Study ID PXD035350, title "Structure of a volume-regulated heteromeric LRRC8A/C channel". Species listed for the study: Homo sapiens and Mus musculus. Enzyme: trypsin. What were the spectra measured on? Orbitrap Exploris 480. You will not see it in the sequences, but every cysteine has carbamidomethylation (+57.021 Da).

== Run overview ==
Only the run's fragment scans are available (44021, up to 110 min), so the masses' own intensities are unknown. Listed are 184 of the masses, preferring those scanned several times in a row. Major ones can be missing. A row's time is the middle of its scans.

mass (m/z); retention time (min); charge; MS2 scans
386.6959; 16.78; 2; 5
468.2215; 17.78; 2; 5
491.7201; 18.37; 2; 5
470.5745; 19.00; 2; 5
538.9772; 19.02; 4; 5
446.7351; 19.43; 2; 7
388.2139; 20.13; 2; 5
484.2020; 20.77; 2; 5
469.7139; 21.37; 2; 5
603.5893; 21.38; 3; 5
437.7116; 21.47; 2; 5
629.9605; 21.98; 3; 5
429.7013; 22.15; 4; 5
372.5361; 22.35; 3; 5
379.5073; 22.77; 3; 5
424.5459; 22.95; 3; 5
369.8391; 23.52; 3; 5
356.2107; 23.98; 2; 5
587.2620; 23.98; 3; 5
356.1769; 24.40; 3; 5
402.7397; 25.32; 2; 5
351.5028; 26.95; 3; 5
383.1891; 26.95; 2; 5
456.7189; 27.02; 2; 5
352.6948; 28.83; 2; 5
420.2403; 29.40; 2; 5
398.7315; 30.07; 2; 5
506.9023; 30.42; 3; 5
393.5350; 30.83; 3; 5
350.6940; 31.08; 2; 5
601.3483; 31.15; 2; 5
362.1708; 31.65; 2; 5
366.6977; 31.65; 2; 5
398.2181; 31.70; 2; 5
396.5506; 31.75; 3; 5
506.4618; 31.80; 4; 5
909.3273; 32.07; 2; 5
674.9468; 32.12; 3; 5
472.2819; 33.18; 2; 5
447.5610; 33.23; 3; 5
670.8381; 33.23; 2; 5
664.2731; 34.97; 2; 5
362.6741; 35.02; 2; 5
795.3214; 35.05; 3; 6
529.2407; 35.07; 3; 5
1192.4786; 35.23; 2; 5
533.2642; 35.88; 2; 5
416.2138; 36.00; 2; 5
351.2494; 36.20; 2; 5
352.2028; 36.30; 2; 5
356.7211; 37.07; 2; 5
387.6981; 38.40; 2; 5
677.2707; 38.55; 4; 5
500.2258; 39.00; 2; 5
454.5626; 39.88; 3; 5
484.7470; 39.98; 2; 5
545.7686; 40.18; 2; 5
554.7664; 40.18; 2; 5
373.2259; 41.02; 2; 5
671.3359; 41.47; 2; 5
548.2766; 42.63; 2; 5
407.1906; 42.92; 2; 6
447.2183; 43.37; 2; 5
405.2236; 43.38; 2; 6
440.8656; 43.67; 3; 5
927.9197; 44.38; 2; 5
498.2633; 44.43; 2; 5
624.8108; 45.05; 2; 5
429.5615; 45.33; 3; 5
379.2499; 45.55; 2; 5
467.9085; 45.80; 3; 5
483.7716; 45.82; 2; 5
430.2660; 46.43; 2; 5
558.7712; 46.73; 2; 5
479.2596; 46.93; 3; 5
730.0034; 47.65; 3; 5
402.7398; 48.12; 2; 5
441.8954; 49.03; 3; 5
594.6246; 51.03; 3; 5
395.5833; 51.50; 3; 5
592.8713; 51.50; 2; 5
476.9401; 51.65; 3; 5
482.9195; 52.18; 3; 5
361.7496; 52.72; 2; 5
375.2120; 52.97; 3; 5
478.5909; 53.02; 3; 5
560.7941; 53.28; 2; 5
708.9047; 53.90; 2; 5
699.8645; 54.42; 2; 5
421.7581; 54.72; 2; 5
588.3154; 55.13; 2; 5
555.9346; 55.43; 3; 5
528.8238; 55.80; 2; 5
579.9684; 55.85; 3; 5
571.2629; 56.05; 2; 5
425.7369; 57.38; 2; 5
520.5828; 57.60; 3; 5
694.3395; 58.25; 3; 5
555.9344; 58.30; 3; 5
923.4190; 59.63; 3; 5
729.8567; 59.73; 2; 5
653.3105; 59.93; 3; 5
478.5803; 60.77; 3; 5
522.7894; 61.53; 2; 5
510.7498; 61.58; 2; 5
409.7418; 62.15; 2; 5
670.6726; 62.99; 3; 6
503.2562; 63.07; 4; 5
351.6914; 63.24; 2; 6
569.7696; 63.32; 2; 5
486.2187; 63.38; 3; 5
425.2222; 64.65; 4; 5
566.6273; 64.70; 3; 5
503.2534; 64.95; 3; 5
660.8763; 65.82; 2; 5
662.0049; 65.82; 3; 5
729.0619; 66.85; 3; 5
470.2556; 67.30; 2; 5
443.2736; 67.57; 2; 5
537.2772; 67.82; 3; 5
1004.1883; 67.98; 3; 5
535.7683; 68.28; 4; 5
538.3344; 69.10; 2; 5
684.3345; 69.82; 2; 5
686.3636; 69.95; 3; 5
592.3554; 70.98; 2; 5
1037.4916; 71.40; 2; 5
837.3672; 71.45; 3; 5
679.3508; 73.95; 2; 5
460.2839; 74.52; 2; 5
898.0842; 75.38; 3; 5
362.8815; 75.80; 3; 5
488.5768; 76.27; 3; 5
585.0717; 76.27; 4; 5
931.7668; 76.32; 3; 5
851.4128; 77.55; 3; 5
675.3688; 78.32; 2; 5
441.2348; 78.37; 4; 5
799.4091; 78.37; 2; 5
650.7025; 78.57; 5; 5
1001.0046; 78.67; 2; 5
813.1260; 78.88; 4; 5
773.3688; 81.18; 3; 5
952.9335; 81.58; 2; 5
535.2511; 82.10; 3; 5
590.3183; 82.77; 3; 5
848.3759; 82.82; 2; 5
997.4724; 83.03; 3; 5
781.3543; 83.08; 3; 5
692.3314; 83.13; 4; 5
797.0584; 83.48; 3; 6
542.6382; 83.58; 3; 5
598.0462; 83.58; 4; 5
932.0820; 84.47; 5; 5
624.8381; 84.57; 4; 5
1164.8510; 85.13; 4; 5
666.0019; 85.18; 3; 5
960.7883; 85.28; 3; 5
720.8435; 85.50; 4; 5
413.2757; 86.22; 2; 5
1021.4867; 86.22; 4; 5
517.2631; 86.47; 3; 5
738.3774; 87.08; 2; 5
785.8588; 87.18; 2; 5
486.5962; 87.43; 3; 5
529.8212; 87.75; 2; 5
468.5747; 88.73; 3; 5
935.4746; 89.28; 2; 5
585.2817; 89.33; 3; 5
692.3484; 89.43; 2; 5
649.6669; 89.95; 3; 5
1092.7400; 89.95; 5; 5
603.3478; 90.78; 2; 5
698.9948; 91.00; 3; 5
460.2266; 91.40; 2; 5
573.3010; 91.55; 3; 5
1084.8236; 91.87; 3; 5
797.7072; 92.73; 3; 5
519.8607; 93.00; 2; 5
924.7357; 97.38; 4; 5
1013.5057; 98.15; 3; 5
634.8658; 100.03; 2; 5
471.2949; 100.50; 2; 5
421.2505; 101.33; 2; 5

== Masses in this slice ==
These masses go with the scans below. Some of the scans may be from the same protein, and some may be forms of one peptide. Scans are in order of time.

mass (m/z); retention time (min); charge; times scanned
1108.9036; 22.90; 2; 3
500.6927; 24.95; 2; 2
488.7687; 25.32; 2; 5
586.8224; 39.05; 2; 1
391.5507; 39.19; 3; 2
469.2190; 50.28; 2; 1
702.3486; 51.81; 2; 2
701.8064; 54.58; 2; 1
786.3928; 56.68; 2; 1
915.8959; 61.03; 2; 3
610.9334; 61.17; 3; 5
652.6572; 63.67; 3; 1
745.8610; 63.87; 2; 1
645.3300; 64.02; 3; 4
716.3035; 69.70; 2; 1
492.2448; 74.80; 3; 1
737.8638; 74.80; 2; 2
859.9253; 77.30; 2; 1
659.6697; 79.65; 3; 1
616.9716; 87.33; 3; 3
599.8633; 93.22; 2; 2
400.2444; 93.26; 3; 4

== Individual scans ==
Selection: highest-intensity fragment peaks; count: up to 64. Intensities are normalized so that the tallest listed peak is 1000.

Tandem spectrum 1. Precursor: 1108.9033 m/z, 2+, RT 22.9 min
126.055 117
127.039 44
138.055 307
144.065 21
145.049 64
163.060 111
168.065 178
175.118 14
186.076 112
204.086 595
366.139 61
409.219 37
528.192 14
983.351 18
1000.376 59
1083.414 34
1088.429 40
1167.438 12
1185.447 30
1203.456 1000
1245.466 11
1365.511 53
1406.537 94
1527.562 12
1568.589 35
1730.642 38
Peak labels: 1203.46 (Y1); 204.09 (oxonium HexNAc); 138.06 (oxonium HexNAc fragment); 168.07 (oxonium HexNAc-2H2O); 186.08 (oxonium HexNAc-H2O); 1406.54 (Y2); 366.14 (oxonium HexHexNAc); 1000.38 (Y0); 1730.64 (Y4); 409.22 (y3); 1568.59 (Y3); 144.07 (oxonium HexNAc fragment); 528.19 (oxonium Hex2HexNAc); 175.12 (y1)
Proposed peptide: DSCN(HexNAc2Hex5)DSFR
Probability: 90%
Source protein: Volume-regulated anion channel subunit LRRC8A (LRRC8A, Q8IWT6)

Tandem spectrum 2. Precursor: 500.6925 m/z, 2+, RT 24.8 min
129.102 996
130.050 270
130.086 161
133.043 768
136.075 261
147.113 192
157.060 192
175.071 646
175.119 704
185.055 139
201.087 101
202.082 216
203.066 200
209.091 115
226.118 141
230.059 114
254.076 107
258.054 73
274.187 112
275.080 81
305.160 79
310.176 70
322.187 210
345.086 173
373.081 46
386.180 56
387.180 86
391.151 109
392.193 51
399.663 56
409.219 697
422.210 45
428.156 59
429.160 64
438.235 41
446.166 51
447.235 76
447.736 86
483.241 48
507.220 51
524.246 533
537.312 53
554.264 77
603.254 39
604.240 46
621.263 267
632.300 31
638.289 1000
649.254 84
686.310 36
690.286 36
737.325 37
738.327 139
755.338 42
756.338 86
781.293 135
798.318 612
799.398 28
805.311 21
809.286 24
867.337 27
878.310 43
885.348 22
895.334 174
Peak labels: 638.29 (y5); 133.04 (immonium C(cam)); 175.12 (y1); 409.22 (y3); 175.07 (a2); 798.32 (y6); 524.25 (y4); 621.26 (y5-NH3); 322.19 (y2); 203.07 (b2); 345.09 (b3-H2O); 185.06 (b2-H2O); 781.29 (y6-NH3); 391.15 (y6-NH3(2+)); 275.08 (internal CN); 305.16 (y2-NH3); 399.66 (y6(2+)); 392.19 (y3-NH3); 507.22 (y4-NH3); 867.34 (y7-H2O); 885.35 (y7)
Proposed peptide: DSCNDSFR
Probability: 99%
Source protein: Volume-regulated anion channel subunit LRRC8A (LRRC8A, Q8IWT6)

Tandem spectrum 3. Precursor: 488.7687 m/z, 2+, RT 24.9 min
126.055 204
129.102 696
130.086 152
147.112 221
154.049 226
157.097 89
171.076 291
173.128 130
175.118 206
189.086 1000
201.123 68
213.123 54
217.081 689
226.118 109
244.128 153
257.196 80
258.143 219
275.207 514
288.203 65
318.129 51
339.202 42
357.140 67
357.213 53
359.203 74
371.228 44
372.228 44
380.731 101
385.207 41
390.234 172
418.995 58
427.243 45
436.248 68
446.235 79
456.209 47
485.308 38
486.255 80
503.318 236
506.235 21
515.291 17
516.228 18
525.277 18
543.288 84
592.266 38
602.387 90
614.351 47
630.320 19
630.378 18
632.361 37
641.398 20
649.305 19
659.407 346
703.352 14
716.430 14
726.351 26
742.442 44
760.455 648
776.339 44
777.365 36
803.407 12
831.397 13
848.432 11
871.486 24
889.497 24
Peak labels: 189.09 (a2); 129.10 (y1-H2O); 217.08 (b2); 760.46 (y7); 275.21 (y2); 659.41 (y6); 503.32 (y4); 147.11 (y1); 258.14 (internal TGV); 390.23 (y3); 244.13 (internal DK); 130.09 (y1-NH3); 380.73 (y7(2+)); 602.39 (y5); 157.10 (internal GV); 257.20 (y2-H2O); 436.25 (y8-H2O(2+)); 357.14 (b4-H2O); 357.21 (internal LDK); 318.13 (b3); 456.21 (b5-H2O); 742.44 (y7-H2O); 371.23 (internal TGVL); 385.21 (internal GVLD); 485.31 (y4-H2O); 889.50 (y8); 871.49 (y8-H2O); 641.40 (y6-H2O)
Proposed peptide: SETGVLDKK
Probability: 99%
Source protein: Volume-regulated anion channel subunit LRRC8A (LRRC8A, Q8IWT6)

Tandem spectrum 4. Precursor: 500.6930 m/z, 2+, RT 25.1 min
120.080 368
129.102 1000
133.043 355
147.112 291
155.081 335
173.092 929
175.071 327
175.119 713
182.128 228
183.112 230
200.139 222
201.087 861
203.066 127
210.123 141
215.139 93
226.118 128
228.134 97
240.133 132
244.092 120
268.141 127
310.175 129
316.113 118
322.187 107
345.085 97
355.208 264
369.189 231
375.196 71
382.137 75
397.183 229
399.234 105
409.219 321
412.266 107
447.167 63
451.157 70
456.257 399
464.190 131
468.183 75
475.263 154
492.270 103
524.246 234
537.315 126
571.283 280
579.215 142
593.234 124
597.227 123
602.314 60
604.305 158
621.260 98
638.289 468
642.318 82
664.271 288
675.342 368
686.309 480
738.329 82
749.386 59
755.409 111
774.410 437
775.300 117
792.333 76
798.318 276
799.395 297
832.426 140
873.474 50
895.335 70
The same precursor as scan 2 and at about the same time. Recurring here: that scan's b2, y1, y2, y3, y4, y5 and y6.
Peak labels: 175.12 (y1); 638.29 (y5); 120.08 (immonium F); 133.04 (immonium C(cam)); 175.07 (a2); 409.22 (y3); 798.32 (y6); 524.25 (y4); 203.07 (b2); 322.19 (y2); 621.26 (y5-NH3); 345.09 (b3-H2O)
Proposed peptide: DSCNDSFR
Probability: 99%
Source protein: Volume-regulated anion channel subunit LRRC8A (LRRC8A, Q8IWT6)
Likely also present: QVVAEAQTR/2 at m/z 501.27, with 228.13 (b2); 475.26 (y4); 604.31 (y5); 675.34 (y6); 774.41 (y7); 873.47 (y8)

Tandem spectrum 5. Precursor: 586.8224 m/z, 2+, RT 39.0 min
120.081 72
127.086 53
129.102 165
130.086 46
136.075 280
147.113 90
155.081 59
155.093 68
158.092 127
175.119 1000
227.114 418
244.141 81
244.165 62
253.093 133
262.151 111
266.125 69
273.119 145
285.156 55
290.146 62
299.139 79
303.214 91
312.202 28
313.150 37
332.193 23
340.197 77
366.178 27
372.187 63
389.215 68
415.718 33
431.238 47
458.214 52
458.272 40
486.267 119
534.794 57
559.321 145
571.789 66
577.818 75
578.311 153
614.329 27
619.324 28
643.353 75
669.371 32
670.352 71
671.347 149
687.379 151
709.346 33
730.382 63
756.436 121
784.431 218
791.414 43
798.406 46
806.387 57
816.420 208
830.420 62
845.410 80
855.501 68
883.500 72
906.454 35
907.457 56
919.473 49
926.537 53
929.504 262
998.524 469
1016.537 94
Peak labels: 175.12 (y1); 998.52 (b9); 227.11 (b2-NH3); 929.50 (y8); 784.43 (b7); 816.42 (y7); 578.31 (parent-NH3(2+)); 687.38 (y6); 671.35 (b6); 273.12 (y2-NH3); 559.32 (y5); 158.09 (y1-NH3); 756.44 (a7); 486.27 (b4); 244.14 (b2); 340.20 (b3-NH3); 643.35 (a6); 577.82 (parent-H2O(2+)); 883.50 (b8); 670.35 (y6-NH3); 855.50 (a8); 389.22 (y3); 372.19 (y3-NH3); 290.15 (y2); 534.79 (y9-NH3(2+)); 798.41 (y7-H2O); 458.27 (a4); 669.37 (y6-H2O); 614.33 (b5)
Proposed peptide: SRIEQGIVDR
Probability: 99%
Source protein: Volume-regulated anion channel subunit LRRC8A (LRRC8A, Q8IWT6)

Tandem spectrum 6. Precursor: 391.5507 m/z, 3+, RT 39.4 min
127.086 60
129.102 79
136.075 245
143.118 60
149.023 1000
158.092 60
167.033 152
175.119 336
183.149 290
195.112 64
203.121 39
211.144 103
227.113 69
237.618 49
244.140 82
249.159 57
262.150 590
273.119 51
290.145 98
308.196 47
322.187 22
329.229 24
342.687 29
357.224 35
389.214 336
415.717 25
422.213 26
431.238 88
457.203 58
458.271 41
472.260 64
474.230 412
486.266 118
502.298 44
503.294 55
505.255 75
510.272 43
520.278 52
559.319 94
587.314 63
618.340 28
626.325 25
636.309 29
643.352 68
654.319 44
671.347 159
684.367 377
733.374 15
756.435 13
Same neutral mass as scan 5, in a different charge state and at about the same time. Shared peaks include that scan's b2, b4, b6, y1, y2, y3 and y5.
Peak labels: 389.21 (y3); 175.12 (y1); 671.35 (b6); 486.27 (b4); 290.15 (y2); 559.32 (y5); 244.14 (b2); 227.11 (b2-NH3); 643.35 (a6); 195.11 (y3(2+)); 158.09 (y1-NH3); 273.12 (y2-NH3); 654.32 (b6-NH3); 502.30 (y4); 458.27 (a4); 357.22 (b3); 329.23 (a3)
Proposed peptide: SRIEQGIVDR
Probability: 99%
Source protein: Volume-regulated anion channel subunit LRRC8A (LRRC8A, Q8IWT6)

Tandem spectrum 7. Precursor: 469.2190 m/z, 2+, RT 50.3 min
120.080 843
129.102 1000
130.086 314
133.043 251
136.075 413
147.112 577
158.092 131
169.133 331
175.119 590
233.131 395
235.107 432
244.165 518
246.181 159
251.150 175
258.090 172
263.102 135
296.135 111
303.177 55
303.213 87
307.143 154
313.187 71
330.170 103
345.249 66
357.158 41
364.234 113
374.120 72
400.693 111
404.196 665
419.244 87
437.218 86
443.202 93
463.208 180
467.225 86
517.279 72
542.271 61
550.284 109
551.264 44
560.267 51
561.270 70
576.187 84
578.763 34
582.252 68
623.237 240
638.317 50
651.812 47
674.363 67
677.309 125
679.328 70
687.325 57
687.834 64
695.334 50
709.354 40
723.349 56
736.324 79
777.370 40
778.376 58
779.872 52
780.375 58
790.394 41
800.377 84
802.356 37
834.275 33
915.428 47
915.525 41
Peak labels: 129.10 (y1-H2O); 404.20 (y3); 147.11 (y1); 233.13 (a2); 130.09 (y1-NH3); 133.04 (immonium C(cam)); 307.14 (y2); 677.31 (y5); 437.22 (parent-CH4SO(2+)); 517.28 (y4); 357.16 (b3-CH4SO); 790.39 (y6)
Proposed peptide: M(ox)ICLPCK
Probability: 99%
Source protein: Volume-regulated anion channel subunit LRRC8A (LRRC8A, Q8IWT6)

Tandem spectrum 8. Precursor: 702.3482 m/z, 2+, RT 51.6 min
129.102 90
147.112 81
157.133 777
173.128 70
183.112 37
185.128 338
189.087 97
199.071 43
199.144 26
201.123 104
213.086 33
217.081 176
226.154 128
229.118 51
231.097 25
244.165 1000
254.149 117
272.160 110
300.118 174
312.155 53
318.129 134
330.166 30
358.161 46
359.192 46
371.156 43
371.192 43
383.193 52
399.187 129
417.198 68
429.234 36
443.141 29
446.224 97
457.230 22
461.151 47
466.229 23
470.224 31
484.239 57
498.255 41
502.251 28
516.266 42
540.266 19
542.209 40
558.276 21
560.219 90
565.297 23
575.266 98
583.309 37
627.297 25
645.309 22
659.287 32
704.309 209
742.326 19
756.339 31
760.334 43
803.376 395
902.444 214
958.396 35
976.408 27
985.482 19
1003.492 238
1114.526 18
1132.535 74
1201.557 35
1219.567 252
Peak labels: 244.17 (y2); 157.13 (a2); 803.38 (y7); 185.13 (b2); 1219.57 (y11); 1003.49 (y9); 902.44 (y8); 704.31 (y6); 217.08 (internal SE); 300.12 (internal SDP); 318.13 (internal SET); 226.15 (y2-H2O); 254.15 (b3-H2O); 272.16 (b3); 201.12 (internal LS); 575.27 (y5); 189.09 (internal SE-CO); 446.22 (y4); 129.10 (y1-H2O); 147.11 (y1); 1132.54 (y10); 173.13 (internal LS-CO); 417.20 (internal SETV); 484.24 (b5-H2O); 312.16 (internal LSE-H2O); 383.19 (b4-H2O); 229.12 (internal VE); 461.15 (internal EESD); 358.16 (internal VEE); 359.19 (y3); 199.07 (internal SE-H2O); 583.31 (b6-H2O); 183.11 (internal LS-H2O); 429.23 (internal ETVV); 1201.56 (y11-H2O); 213.09 (internal DP); 330.17 (internal LSE); 502.25 (b5); 199.14 (internal VV); 231.10 (internal ET); 457.23 (internal VVEE); 985.48 (y9-H2O); 1114.53 (y10-H2O)
Proposed peptide: ALSETVVEESDPK
Probability: 99%
Source protein: Volume-regulated anion channel subunit LRRC8A (LRRC8A, Q8IWT6)

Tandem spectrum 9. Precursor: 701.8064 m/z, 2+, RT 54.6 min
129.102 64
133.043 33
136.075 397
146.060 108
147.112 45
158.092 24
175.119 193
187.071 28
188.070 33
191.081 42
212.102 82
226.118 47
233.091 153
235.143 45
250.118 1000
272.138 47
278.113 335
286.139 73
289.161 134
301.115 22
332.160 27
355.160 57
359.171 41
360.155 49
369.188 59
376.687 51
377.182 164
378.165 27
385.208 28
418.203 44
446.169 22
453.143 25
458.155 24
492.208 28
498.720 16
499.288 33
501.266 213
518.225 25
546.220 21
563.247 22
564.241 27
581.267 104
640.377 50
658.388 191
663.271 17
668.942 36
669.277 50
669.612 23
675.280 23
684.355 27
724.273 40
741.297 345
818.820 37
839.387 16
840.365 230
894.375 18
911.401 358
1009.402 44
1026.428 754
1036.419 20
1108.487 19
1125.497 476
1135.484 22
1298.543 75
Peak labels: 250.12 (a2); 1026.43 (y8); 1125.50 (y9); 136.08 (immonium Y); 911.40 (y7); 741.30 (y5); 278.11 (b2); 840.37 (y6); 175.12 (y1); 377.18 (b3); 289.16 (y2); 581.27 (y4); 286.14 (internal VDA); 360.16 (b3-NH3); 272.14 (y2-NH3); 1009.40 (y8-NH3); 418.20 (y3); 359.17 (b3-H2O); 724.27 (y5-NH3); 133.04 (immonium C(cam)); 187.07 (internal DA); 385.21 (internal VDAV); 492.21 (b4); 564.24 (y4-NH3); 378.17 (internal YVD); 453.14 (internal CYE); 158.09 (y1-NH3); 446.17 (internal DAVC); 563.25 (b5); 546.22 (b5-NH3); 894.38 (y7-NH3)
Proposed peptide: NYVDAVCYENR
Probability: 99%
Source protein: Volume-regulated anion channel subunit LRRC8A (LRRC8A, Q8IWT6)

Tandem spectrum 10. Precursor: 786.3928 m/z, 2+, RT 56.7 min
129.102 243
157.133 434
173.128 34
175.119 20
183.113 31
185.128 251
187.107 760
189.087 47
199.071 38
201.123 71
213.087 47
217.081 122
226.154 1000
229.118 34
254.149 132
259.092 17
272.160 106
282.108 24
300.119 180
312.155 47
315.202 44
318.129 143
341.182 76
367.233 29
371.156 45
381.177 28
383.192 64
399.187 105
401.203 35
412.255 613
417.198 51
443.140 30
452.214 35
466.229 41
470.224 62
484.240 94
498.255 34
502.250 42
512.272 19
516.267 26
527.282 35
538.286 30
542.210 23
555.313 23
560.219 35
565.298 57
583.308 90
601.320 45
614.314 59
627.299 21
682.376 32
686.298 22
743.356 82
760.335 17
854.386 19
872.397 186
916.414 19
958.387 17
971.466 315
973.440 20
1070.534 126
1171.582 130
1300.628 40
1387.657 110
Against scan 8, the neutral mass is about 168.09 Da heavier. Shared peaks include that scan's b2, b3 and b5. Moved by the same mass: scan 8's y1 to 315.20 (y3 here), y2 to 412.26 (y4 here), y3 to 527.28 (y5 here), y4 to 614.31 (y6 here), y5 to 743.36 (y7 here).
Peak labels: 226.15 (internal PK); 187.11 (y2); 412.26 (y4); 157.13 (a2); 971.47 (y9); 185.13 (b2); 872.40 (y8); 300.12 (internal SDP); 318.13 (internal SET); 254.15 (b3-H2O); 1171.58 (y11); 1070.53 (y10); 217.08 (internal SE); 1387.66 (y13); 272.16 (b3); 484.24 (b5-H2O); 583.31 (b6-H2O); 743.36 (y7); 341.18 (internal DPK); 201.12 (internal LS); 383.19 (b4-H2O); 614.31 (y6); 417.20 (internal SETV); 213.09 (internal DP); 189.09 (internal SE-CO); 601.32 (b6); 315.20 (y3); 502.25 (b5); 1300.63 (y12); 199.07 (internal SE-H2O); 527.28 (y5); 401.20 (b4); 173.13 (internal LS-CO); 229.12 (internal VE); 682.38 (b7-H2O); 183.11 (internal LS-H2O); 282.11 (internal SDP-H2O); 854.39 (y8-H2O); 259.09 (internal EE)
Proposed peptide: ALSETVVEESDPKPA
Probability: 99%
Source protein: Volume-regulated anion channel subunit LRRC8A (LRRC8A, Q8IWT6)

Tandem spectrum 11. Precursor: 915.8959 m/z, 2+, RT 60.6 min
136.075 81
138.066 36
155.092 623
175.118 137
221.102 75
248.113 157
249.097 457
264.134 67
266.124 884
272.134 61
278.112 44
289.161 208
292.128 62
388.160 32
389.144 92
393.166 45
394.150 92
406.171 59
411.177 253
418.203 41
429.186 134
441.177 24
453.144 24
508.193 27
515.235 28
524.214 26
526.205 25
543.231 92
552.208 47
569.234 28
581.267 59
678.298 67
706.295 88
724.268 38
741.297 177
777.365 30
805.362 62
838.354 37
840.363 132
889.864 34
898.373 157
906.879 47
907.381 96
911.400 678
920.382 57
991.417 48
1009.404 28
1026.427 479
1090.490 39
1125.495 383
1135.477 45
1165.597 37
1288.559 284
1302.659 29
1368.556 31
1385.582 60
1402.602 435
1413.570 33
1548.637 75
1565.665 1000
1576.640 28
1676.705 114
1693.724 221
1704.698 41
Compared with scan 9, this peptide measures about 428.18 Da heavier. Recurring here: scan 9's y2, y3, y4, y5, y6, y7, y8 and y9. Shifted by that mass: that scan's b2 to 706.30 (b5 here), b3 to 805.36 (b6 here), b4 to 920.38 (b7 here), b5 to 991.42 (b8 here).
Peak labels: 1565.67 (y12); 266.12 (b2); 911.40 (y7); 1026.43 (y8); 249.10 (b2-NH3); 1402.60 (y11); 1125.50 (y9); 1288.56 (y10); 411.18 (b3-H2O); 1693.72 (y13); 289.16 (y2); 741.30 (y5); 248.11 (b2-H2O); 175.12 (y1); 429.19 (b3); 840.36 (y6); 1676.71 (y13-NH3); 907.38 (parent-NH3(2+)); 543.23 (b4); 706.30 (b5); 136.08 (immonium Y); 1548.64 (y12-NH3); 264.13 (internal QY-CO); 678.30 (a5); 292.13 (internal QY); 805.36 (b6); 272.13 (y2-NH3); 1385.58 (y11-NH3); 581.27 (y4); 406.17 (internal QYN); 920.38 (b7); 991.42 (b8); 552.21 (internal VCYE); 278.11 (internal YN); 418.20 (y3); 1090.49 (b9); 724.27 (y5-NH3); 838.35 (y13-H2O(2+)); 777.37 (a6); 1009.40 (y8-NH3); 515.24 (a4); 569.23 (internal QYNY); 526.21 (b4-NH3); 453.14 (internal CYE); 441.18 (internal YNY)
Proposed peptide: HQYNYVDAVCYENR
Probability: 99%
Source protein: Volume-regulated anion channel subunit LRRC8A (LRRC8A, Q8IWT6)

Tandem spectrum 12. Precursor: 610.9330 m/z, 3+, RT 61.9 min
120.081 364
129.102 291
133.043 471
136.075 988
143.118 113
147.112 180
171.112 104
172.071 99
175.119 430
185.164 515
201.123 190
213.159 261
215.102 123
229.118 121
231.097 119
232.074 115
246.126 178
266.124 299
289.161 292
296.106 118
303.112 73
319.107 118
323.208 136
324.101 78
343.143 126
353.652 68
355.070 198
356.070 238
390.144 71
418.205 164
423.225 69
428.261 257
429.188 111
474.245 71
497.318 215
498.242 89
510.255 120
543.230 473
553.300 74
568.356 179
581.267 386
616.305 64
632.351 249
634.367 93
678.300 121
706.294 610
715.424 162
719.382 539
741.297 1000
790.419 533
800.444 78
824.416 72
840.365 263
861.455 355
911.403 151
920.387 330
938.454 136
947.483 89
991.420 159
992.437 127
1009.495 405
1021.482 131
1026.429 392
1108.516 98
Same neutral mass as scan 11, at another charge. Shared peaks include scan 11's y1, y2, y3, y4, y5, y6, y7 and y8.
Peak labels: 741.30 (y5); 136.08 (immonium Y); 706.29 (b5); 543.23 (b4); 133.04 (immonium C(cam)); 175.12 (y1); 1026.43 (y8); 581.27 (y4); 920.39 (b7); 266.12 (b2); 289.16 (y2); 840.37 (y6); 418.21 (y3); 991.42 (b8); 911.40 (y7); 215.10 (internal VD); 678.30 (a5); 296.11 (internal CY-CO); 143.12 (internal AV-CO); 429.19 (b3); 171.11 (internal AV); 324.10 (internal CY); 353.65 (b5(2+))
Proposed peptide: HQYNYVDAVCYENR
Probability: 99%
Source protein: Volume-regulated anion channel subunit LRRC8A (LRRC8A, Q8IWT6)

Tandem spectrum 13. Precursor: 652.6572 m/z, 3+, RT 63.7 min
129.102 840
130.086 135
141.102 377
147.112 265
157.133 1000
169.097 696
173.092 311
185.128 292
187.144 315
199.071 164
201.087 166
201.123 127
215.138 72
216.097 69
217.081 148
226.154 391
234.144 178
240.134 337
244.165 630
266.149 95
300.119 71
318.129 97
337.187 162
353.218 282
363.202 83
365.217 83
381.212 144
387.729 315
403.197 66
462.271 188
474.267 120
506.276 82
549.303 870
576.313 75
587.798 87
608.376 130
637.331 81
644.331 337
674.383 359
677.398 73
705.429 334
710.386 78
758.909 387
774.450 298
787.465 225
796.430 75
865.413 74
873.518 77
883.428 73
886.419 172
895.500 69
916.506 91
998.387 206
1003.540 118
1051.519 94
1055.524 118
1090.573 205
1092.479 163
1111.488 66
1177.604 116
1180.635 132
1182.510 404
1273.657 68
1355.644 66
Peak labels: 157.13 (a2); 549.30 (y5); 129.10 (y1-H2O); 244.17 (a3); 1182.51 (b11); 387.73 (y7(2+)); 774.45 (y7); 185.13 (b2); 147.11 (y1); 234.14 (y2); 886.42 (y16(2+)); 381.21 (y3); 130.09 (y1-NH3); 318.13 (internal SET); 266.15 (y5-H2O(2+)); 363.20 (y3-H2O); 677.40 (y6); 300.12 (internal SDP); 1355.64 (y12); 403.20 (internal PAFS)
Proposed peptide: ALSETVVEESDPKPAFSK and a sodium ion in place of a proton (+21.982 Da), position not fixed by the fragments
Probability: 40%
Source protein: Volume-regulated anion channel subunit LRRC8A (LRRC8A, Q8IWT6), if the peptide is right

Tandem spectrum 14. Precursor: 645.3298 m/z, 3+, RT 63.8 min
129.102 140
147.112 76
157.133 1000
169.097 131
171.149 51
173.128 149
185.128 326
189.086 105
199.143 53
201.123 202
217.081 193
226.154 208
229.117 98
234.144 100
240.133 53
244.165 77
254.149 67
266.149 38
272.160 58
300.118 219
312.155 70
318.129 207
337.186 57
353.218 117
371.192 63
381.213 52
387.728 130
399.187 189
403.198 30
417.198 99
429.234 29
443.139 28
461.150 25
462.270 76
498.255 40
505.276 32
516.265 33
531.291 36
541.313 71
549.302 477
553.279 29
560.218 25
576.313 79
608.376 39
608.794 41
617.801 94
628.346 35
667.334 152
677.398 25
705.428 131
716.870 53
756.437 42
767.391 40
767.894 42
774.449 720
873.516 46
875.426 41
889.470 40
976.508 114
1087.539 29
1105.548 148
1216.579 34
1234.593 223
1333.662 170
Compared with scan 10, this peptide measures about 362.20 Da heavier. The peaks in common include that scan's b2 and b3. Shifted by that mass: that scan's y2 to 549.30 (y5 here), y3 to 677.40 (y6 here), y4 to 774.45 (y7 here), y5 to 889.47 (y8 here), y6 to 976.51 (y9 here).
Peak labels: 157.13 (a2); 774.45 (y7); 549.30 (y5); 185.13 (b2); 1234.59 (y11); 300.12 (internal SDP); 226.15 (internal PK); 318.13 (internal SET); 201.12 (internal LS); 217.08 (internal SE); 1333.66 (y12); 667.33 (y12(2+)); 173.13 (internal LS-CO); 1105.55 (y10); 129.10 (y1-H2O); 169.10 (internal PA); 387.73 (y7(2+)); 976.51 (y9); 189.09 (internal SE-CO); 234.14 (y2); 417.20 (internal SETV); 229.12 (internal VE); 617.80 (y11(2+)); 244.17 (a3); 147.11 (y1); 541.31 (internal PKPAF); 254.15 (b3-H2O); 272.16 (b3); 716.87 (y13(2+)); 199.14 (internal VV); 381.21 (y3); 171.15 (internal VV-CO); 756.44 (y7-H2O); 767.89 (y14(2+) iso1); 608.79 (y11-H2O(2+)); 875.43 (y16(2+)); 767.39 (y14(2+)); 889.47 (y8); 266.15 (y5-H2O(2+)); 531.29 (y5-H2O); 628.35 (internal PKPAFS); 1216.58 (y11-H2O); 403.20 (internal PAFS); 1087.54 (y10-H2O); 553.28 (y10(2+)); 429.23 (internal ETVV); 677.40 (y6); 461.15 (internal EESD)
Proposed peptide: ALSETVVEESDPKPAFSK
Probability: 99%
Source protein: Volume-regulated anion channel subunit LRRC8A (LRRC8A, Q8IWT6)

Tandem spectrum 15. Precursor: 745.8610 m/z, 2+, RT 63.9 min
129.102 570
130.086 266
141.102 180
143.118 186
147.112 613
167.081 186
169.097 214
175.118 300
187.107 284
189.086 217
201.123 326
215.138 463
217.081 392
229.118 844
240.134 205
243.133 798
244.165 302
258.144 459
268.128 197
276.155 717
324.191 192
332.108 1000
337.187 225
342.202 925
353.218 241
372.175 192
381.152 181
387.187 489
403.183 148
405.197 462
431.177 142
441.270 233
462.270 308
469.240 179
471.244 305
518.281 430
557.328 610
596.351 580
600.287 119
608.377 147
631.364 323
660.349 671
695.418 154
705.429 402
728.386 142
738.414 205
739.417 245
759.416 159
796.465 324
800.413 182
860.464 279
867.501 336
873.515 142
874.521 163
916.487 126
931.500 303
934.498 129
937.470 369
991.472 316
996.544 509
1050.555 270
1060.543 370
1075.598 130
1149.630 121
Peak labels: 332.11 (b3); 660.35 (y5); 596.35 (y5-CH4SO); 996.54 (y9-CH4SO); 217.08 (b2); 1060.54 (y9); 867.50 (y8-CH4SO); 796.47 (y7-CH4SO); 931.50 (y8); 175.12 (y1); 860.46 (y7); 189.09 (a2); 759.42 (y6); 695.42 (y6-CH4SO); 403.18 (a4); 431.18 (b4)
Proposed peptide: SEDVEATVPM(ox)LQR
Probability: 98%
Source protein: Volume-regulated anion channel subunit LRRC8A (LRRC8A, Q8IWT6)

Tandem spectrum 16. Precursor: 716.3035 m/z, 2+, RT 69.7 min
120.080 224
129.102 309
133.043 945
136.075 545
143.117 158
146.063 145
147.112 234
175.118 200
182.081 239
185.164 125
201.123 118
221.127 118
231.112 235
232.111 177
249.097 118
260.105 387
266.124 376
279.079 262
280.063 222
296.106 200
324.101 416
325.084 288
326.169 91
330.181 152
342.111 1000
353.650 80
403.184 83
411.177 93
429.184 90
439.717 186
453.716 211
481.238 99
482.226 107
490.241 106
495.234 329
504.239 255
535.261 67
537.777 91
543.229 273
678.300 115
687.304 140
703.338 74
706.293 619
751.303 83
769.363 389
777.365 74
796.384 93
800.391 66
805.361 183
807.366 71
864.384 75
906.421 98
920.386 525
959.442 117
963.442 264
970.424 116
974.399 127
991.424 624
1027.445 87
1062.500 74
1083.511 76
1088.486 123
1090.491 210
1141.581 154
Compared with scan 12, the neutral mass is about 399.18 Da lighter. The peaks in common include that scan's b2, b3, b4, b5, b5(2+), b7 and b8. Shifted by that mass: scan 12's y4 to 182.08 (y1 here), y5 to 342.11 (y2 here).
Peak labels: 342.11 (y2); 133.04 (immonium C(cam)); 991.42 (b8); 706.29 (b5); 136.08 (immonium Y); 920.39 (b7); 324.10 (y2-H2O); 266.12 (b2); 543.23 (b4); 182.08 (y1); 1090.49 (b9); 805.36 (b6); 974.40 (b8-NH3); 249.10 (b2-NH3); 678.30 (a5); 411.18 (b3-H2O); 429.18 (b3); 403.18 (b6(2+)); 353.65 (b5(2+)); 1062.50 (a9); 777.37 (a6)
Proposed peptide: HQYNYVDAVCY
Probability: 99%
Source protein: Volume-regulated anion channel subunit LRRC8A (LRRC8A, Q8IWT6)

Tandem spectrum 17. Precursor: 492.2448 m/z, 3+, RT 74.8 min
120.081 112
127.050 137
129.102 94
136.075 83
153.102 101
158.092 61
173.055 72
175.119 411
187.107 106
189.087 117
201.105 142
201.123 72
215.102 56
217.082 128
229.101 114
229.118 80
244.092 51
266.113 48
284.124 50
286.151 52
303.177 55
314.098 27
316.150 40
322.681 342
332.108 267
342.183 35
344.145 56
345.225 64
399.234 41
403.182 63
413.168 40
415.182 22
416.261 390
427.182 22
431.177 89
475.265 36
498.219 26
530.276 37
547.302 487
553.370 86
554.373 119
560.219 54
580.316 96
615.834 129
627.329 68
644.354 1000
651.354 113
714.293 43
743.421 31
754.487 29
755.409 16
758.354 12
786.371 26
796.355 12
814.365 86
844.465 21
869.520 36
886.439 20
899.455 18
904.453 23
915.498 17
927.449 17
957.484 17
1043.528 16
Relative to scan 15, the neutral mass is about 15.99 Da lighter. Recurring here: that scan's b2, b3, b4 and y1. Shifted by that mass: that scan's y5 to 644.35, y6 to 743.42, y7 to 844.47, y8 to 915.50.
Peak labels: 644.35 (y5); 547.30 (y4); 175.12 (y1); 416.26 (y3); 322.68 (y5(2+)); 332.11 (b3); 201.11 (internal PM-CO); 217.08 (b2); 189.09 (a2); 229.10 (internal PM); 187.11 (internal DV-CO); 431.18 (b4); 229.12 (internal VE); 201.12 (internal TV); 627.33 (y5-NH3); 403.18 (a4); 158.09 (y1-NH3); 344.15 (internal EDV); 215.10 (internal DV); 303.18 (y2); 560.22 (b5); 286.15 (y2-NH3); 714.29 (b7-H2O); 399.23 (y3-NH3); 413.17 (b4-H2O); 530.28 (y4-NH3); 342.18 (internal PML); 743.42 (y6); 314.10 (b3-H2O); 415.18 (internal DVEA); 844.47 (y7); 915.50 (y8)
Proposed peptide: SEDVEATVPMLQR
Probability: 99%
Source protein: Volume-regulated anion channel subunit LRRC8A (LRRC8A, Q8IWT6)

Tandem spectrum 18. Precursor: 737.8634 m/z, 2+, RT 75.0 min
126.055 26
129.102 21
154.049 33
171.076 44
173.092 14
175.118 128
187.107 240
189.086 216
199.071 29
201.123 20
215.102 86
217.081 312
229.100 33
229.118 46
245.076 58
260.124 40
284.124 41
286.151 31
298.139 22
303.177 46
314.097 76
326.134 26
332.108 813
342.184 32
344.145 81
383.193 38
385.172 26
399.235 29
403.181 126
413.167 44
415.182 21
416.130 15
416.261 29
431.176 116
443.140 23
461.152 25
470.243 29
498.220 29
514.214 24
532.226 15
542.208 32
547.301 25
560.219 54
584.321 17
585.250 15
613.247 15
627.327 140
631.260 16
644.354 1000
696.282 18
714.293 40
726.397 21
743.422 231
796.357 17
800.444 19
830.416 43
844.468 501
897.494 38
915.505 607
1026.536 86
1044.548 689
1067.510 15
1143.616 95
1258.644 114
Same neutral mass as scan 17, at another charge and at about the same time. Recurring here: scan 17's y1, y2, y3, y4, y5, y6, y7 and y8.
Peak labels: 644.35 (y5); 332.11 (b3); 1044.55 (y9); 915.51 (y8); 844.47 (y7); 217.08 (b2); 187.11 (internal DV-CO); 743.42 (y6); 189.09 (a2); 627.33 (y5-NH3); 175.12 (y1); 403.18 (a4); 431.18 (b4); 1258.64 (y11); 1143.62 (y10); 215.10 (internal DV); 1026.54 (y9-H2O); 344.15 (internal EDV); 314.10 (b3-H2O); 245.08 (internal ED); 560.22 (b5); 229.12 (internal VE); 303.18 (y2); 413.17 (b4-H2O); 714.29 (b7-H2O); 897.49 (y8-H2O); 229.10 (internal PM); 342.18 (internal PML); 542.21 (b5-H2O); 286.15 (y2-NH3); 199.07 (b2-H2O); 416.26 (y3); 399.24 (y3-NH3); 470.24 (internal PMLQ); 326.13 (internal EDV-H2O); 547.30 (y4); 415.18 (internal DVEA); 726.40 (y6-NH3); 201.12 (internal TV); 631.26 (b6); 613.25 (b6-H2O); 532.23 (a5); 173.09 (internal AT)
Proposed peptide: SEDVEATVPMLQR
Probability: 99%
Source protein: Volume-regulated anion channel subunit LRRC8A (LRRC8A, Q8IWT6)

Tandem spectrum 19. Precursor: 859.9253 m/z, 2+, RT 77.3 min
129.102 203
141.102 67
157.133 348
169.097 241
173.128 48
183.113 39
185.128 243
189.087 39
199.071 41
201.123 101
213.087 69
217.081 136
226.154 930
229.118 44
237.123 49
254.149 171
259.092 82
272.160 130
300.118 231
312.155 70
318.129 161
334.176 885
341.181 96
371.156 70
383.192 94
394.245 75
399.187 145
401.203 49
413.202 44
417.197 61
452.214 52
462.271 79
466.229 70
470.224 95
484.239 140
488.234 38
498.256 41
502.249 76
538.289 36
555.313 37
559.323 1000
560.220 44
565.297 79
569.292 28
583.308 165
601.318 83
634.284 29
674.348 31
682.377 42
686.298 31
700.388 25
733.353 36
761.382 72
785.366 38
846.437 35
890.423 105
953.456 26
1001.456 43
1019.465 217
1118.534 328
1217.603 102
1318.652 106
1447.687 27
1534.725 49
Against scan 10, this peptide measures about 147.07 Da heavier. Recurring here: that scan's b2, b3, b4, b5 and b6. Moved by the same mass: scan 10's y2 to 334.18 (y3 here), y3 to 462.27 (y4 here), y4 to 559.32 (y5 here), y5 to 674.35 (y6 here), y6 to 761.38 (y7 here).
Peak labels: 559.32 (y5); 226.15 (internal PK); 334.18 (y3); 157.13 (a2); 1118.53 (y10); 185.13 (b2); 169.10 (internal PA); 300.12 (internal SDP); 1019.47 (y9); 254.15 (b3-H2O); 583.31 (b6-H2O); 318.13 (internal SET); 484.24 (b5-H2O); 217.08 (internal SE); 272.16 (b3); 1318.65 (y12); 890.42 (y8); 1217.60 (y11); 201.12 (internal LS); 341.18 (internal DPK); 383.19 (b4-H2O); 601.32 (b6); 259.09 (internal EE); 462.27 (y4); 502.25 (b5); 394.25 (internal PKPA); 761.38 (y7); 213.09 (internal DP); 141.10 (internal PA-CO); 417.20 (internal SETV); 1534.73 (y14); 237.12 (y2); 401.20 (b4); 173.13 (internal LS-CO); 229.12 (internal VE); 1001.46 (y9-H2O); 682.38 (b7-H2O); 199.07 (internal SE-H2O); 183.11 (internal LS-H2O); 189.09 (internal SE-CO); 733.35 (b14-NH3(2+)); 674.35 (y6); 1447.69 (y13); 700.39 (b7)
Proposed peptide: ALSETVVEESDPKPAF
Probability: 99%
Source protein: Volume-regulated anion channel subunit LRRC8A (LRRC8A, Q8IWT6)

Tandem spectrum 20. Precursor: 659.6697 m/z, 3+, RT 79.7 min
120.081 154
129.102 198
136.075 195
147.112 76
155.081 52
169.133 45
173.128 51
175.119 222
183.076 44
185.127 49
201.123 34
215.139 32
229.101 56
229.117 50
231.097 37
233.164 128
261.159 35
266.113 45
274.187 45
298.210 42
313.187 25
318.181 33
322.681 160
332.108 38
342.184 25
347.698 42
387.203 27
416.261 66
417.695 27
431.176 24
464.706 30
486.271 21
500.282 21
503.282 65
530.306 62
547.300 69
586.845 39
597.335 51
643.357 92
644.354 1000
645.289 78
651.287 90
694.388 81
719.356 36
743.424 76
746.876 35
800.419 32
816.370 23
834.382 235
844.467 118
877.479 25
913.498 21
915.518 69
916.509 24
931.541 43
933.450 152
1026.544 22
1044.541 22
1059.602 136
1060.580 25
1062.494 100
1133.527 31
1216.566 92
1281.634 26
Against scan 17, this peptide measures about 502.27 Da heavier. The peaks in common include that scan's y1, y3, y4, y5, y5(2+), y6 and y7. Moved by the same mass: scan 17's b2 to 719.36 (b7 here), b3 to 834.38 (b8 here), b4 to 933.45 (b9 here), b5 to 1062.49 (b10 here).
Peak labels: 644.35 (y5); 834.38 (b8); 175.12 (y1); 322.68 (y5(2+)); 933.45 (b9); 844.47 (y7); 1062.49 (b10); 1216.57 (b12-H2O); 743.42 (y6); 547.30 (y4); 416.26 (y3); 503.28 (b5); 229.10 (internal PM); 173.13 (internal TV-CO); 229.12 (internal VE); 332.11 (internal SED); 719.36 (b7); 201.12 (internal TV); 1133.53 (b11); 417.70 (b8(2+)); 342.18 (internal PML); 431.18 (internal VSED); 816.37 (b8-H2O); 1044.54 (y9); 1026.54 (y9-H2O)
Proposed peptide: KSSTVSEDVEATVPMLQR
Probability: 99%
Source protein: Volume-regulated anion channel subunit LRRC8A (LRRC8A, Q8IWT6)

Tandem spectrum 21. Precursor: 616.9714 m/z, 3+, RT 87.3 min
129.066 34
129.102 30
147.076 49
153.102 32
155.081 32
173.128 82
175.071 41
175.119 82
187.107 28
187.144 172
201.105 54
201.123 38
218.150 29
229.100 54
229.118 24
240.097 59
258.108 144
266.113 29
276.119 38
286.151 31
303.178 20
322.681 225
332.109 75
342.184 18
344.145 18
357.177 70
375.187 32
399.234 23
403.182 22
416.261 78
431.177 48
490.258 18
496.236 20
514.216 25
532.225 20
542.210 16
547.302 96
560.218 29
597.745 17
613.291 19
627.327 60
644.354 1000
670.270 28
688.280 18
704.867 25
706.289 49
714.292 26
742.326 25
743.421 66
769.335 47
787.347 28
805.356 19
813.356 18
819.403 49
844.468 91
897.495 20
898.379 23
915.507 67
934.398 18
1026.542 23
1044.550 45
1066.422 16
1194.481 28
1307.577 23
Compared with scan 20, this peptide measures about 128.09 Da lighter. Recurring here: scan 20's y1, y3, y4, y5, y5(2+), y6, y7 and y9. Shifted by that mass: that scan's b5 to 375.19 (b4 here), b8 to 706.29 (b7 here), b9 to 805.36 (b8 here), b10 to 934.40 (b9 here).
Peak labels: 644.35 (y5); 322.68 (y5(2+)); 258.11 (b3-H2O); 547.30 (y4); 844.47 (y7); 175.12 (y1); 173.13 (internal TV-CO); 416.26 (y3); 332.11 (internal SED); 357.18 (b4-H2O); 915.51 (y8); 743.42 (y6); 627.33 (y5-NH3); 229.10 (internal PM); 201.11 (internal PM-CO); 147.08 (a2); 706.29 (b7); 431.18 (internal VSED); 1044.55 (y9); 175.07 (b2); 276.12 (b3); 201.12 (internal TV); 375.19 (b4); 286.15 (y2-NH3); 787.35 (b8-H2O); 187.11 (internal VS); 229.12 (internal VE); 1026.54 (y9-H2O); 399.23 (y3-NH3); 897.50 (y8-H2O); 303.18 (y2); 805.36 (b8); 934.40 (b9); 342.18 (internal PML); 688.28 (b7-H2O); 344.15 (internal EDV)
Proposed peptide: SSTVSEDVEATVPMLQR
Probability: 99%
Source protein: Volume-regulated anion channel subunit LRRC8A (LRRC8A, Q8IWT6)

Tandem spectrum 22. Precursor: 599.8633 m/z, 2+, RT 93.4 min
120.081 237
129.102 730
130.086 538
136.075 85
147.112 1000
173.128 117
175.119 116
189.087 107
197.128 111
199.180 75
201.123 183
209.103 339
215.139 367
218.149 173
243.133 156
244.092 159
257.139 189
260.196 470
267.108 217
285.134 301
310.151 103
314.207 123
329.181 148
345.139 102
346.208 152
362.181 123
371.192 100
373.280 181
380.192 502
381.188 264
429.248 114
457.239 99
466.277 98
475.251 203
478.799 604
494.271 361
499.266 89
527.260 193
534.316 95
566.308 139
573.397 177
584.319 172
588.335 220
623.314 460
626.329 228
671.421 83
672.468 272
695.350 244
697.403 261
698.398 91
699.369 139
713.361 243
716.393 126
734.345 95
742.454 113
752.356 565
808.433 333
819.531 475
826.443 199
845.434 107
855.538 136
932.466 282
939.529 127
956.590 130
Peak labels: 147.11 (y1); 129.10 (y1-H2O); 478.80 (y8(2+)); 130.09 (y1-NH3); 380.19 (b3); 819.53 (y7); 260.20 (y2); 215.14 (a2); 808.43 (b7-H2O); 285.13 (internal HF); 672.47 (y6); 695.35 (b6-H2O); 713.36 (b6); 120.08 (immonium F); 626.33 (b5); 267.11 (internal EH); 826.44 (b7); 527.26 (b4); 257.14 (internal HF-CO); 201.12 (internal SI); 373.28 (y3); 573.40 (y5); 243.13 (b2); 956.59 (y8); 939.53 (b8); 314.21 (internal SIL); 362.18 (b3-H2O); 173.13 (internal SI-CO); 534.32 (y9-H2O(2+)); 499.27 (a4)
Proposed peptide: LEHFVSILLK
Probability: 99%
Source protein: Volume-regulated anion channel subunit LRRC8A (LRRC8A, Q8IWT6)
Likely also present: DAGVIAGLNVLR/2 at m/z 599.35, with 175.12 (y1); 244.09 (b3); 671.42 (y6); 742.45 (y7); 855.54 (y8)

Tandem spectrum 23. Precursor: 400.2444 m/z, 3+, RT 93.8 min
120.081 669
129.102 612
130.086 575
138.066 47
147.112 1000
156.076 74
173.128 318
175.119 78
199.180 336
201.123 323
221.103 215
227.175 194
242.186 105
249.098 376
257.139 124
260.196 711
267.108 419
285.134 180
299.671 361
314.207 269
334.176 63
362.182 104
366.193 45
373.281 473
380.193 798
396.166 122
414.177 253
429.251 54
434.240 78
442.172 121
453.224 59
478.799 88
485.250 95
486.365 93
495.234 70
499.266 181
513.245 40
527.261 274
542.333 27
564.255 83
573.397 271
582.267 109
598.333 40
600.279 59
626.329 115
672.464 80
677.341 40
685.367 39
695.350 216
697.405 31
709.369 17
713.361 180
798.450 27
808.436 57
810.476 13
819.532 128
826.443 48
The same neutral mass as scan 22, in a different charge state and at about the same time. Recurring here: scan 22's b7, y1, y2, y3, y5, y6, y7 and y8(2+).
Peak labels: 147.11 (y1); 380.19 (b3); 260.20 (y2); 120.08 (immonium F); 129.10 (y1-H2O); 130.09 (y1-NH3); 373.28 (y3); 267.11 (internal EH); 249.10 (internal EH-H2O); 199.18 (internal IL-CO); 201.12 (internal SI); 173.13 (internal SI-CO); 527.26 (b4); 573.40 (y5); 314.21 (internal SIL); 414.18 (internal EHF); 695.35 (b6-H2O); 227.18 (internal IL); 499.27 (a4); 713.36 (b6); 285.13 (internal HF); 819.53 (y7); 257.14 (internal HF-CO); 396.17 (internal EHF-H2O); 626.33 (b5); 242.19 (y2-H2O); 362.18 (b3-H2O); 486.37 (y4); 478.80 (y8(2+)); 672.46 (y6); 334.18 (internal FVS); 808.44 (b7-H2O); 826.44 (b7); 598.33 (a5); 513.25 (internal EHFV); 685.37 (a6); 798.45 (a7)
Proposed peptide: LEHFVSILLK
Probability: 99%
Source protein: Volume-regulated anion channel subunit LRRC8A (LRRC8A, Q8IWT6)

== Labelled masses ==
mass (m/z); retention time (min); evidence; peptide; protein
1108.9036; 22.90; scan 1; DSCN(HexNAc2Hex5)DSFR; LRRC8A
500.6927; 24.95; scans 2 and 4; DSCNDSFR; LRRC8A
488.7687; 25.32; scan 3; SETGVLDKK; LRRC8A
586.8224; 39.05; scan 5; SRIEQGIVDR; LRRC8A
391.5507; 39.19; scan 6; SRIEQGIVDR; LRRC8A
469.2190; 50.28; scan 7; M(ox)ICLPCK; LRRC8A
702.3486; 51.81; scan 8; ALSETVVEESDPK; LRRC8A
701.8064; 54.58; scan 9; NYVDAVCYENR; LRRC8A
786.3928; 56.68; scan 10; ALSETVVEESDPKPA; LRRC8A
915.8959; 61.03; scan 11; HQYNYVDAVCYENR; LRRC8A
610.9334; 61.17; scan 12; HQYNYVDAVCYENR; LRRC8A
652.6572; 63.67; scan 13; ALSETVVEESDPKPAFSK plus a sodium ion in place of a proton (+21.982 Da), site not determined (only a guess); LRRC8A, if the peptide is right
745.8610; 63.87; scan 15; SEDVEATVPM(ox)LQR; LRRC8A
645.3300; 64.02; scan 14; ALSETVVEESDPKPAFSK; LRRC8A
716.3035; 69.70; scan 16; HQYNYVDAVCY; LRRC8A
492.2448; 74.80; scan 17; SEDVEATVPMLQR; LRRC8A
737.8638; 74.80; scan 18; SEDVEATVPMLQR; LRRC8A
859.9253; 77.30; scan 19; ALSETVVEESDPKPAF; LRRC8A
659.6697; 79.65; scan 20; KSSTVSEDVEATVPMLQR; LRRC8A
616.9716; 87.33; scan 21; SSTVSEDVEATVPMLQR; LRRC8A
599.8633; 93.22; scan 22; LEHFVSILLK; LRRC8A
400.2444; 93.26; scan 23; LEHFVSILLK; LRRC8A

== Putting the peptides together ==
- Scans 1, 2, 3, 4, 5, 6, 7, 8, 9, 10, 11, 12, 14, 15, 16, 17, 18, 19, 20, 21, 22 and 23: 15 peptides of Volume-regulated anion channel subunit LRRC8A (LRRC8A, Q8IWT6). These scans cover residues 52-58, 63-70, 104-117, 153-162, 172-189, 197-214 and 217-235 of its 810 residues. Scan 13 may belong here too.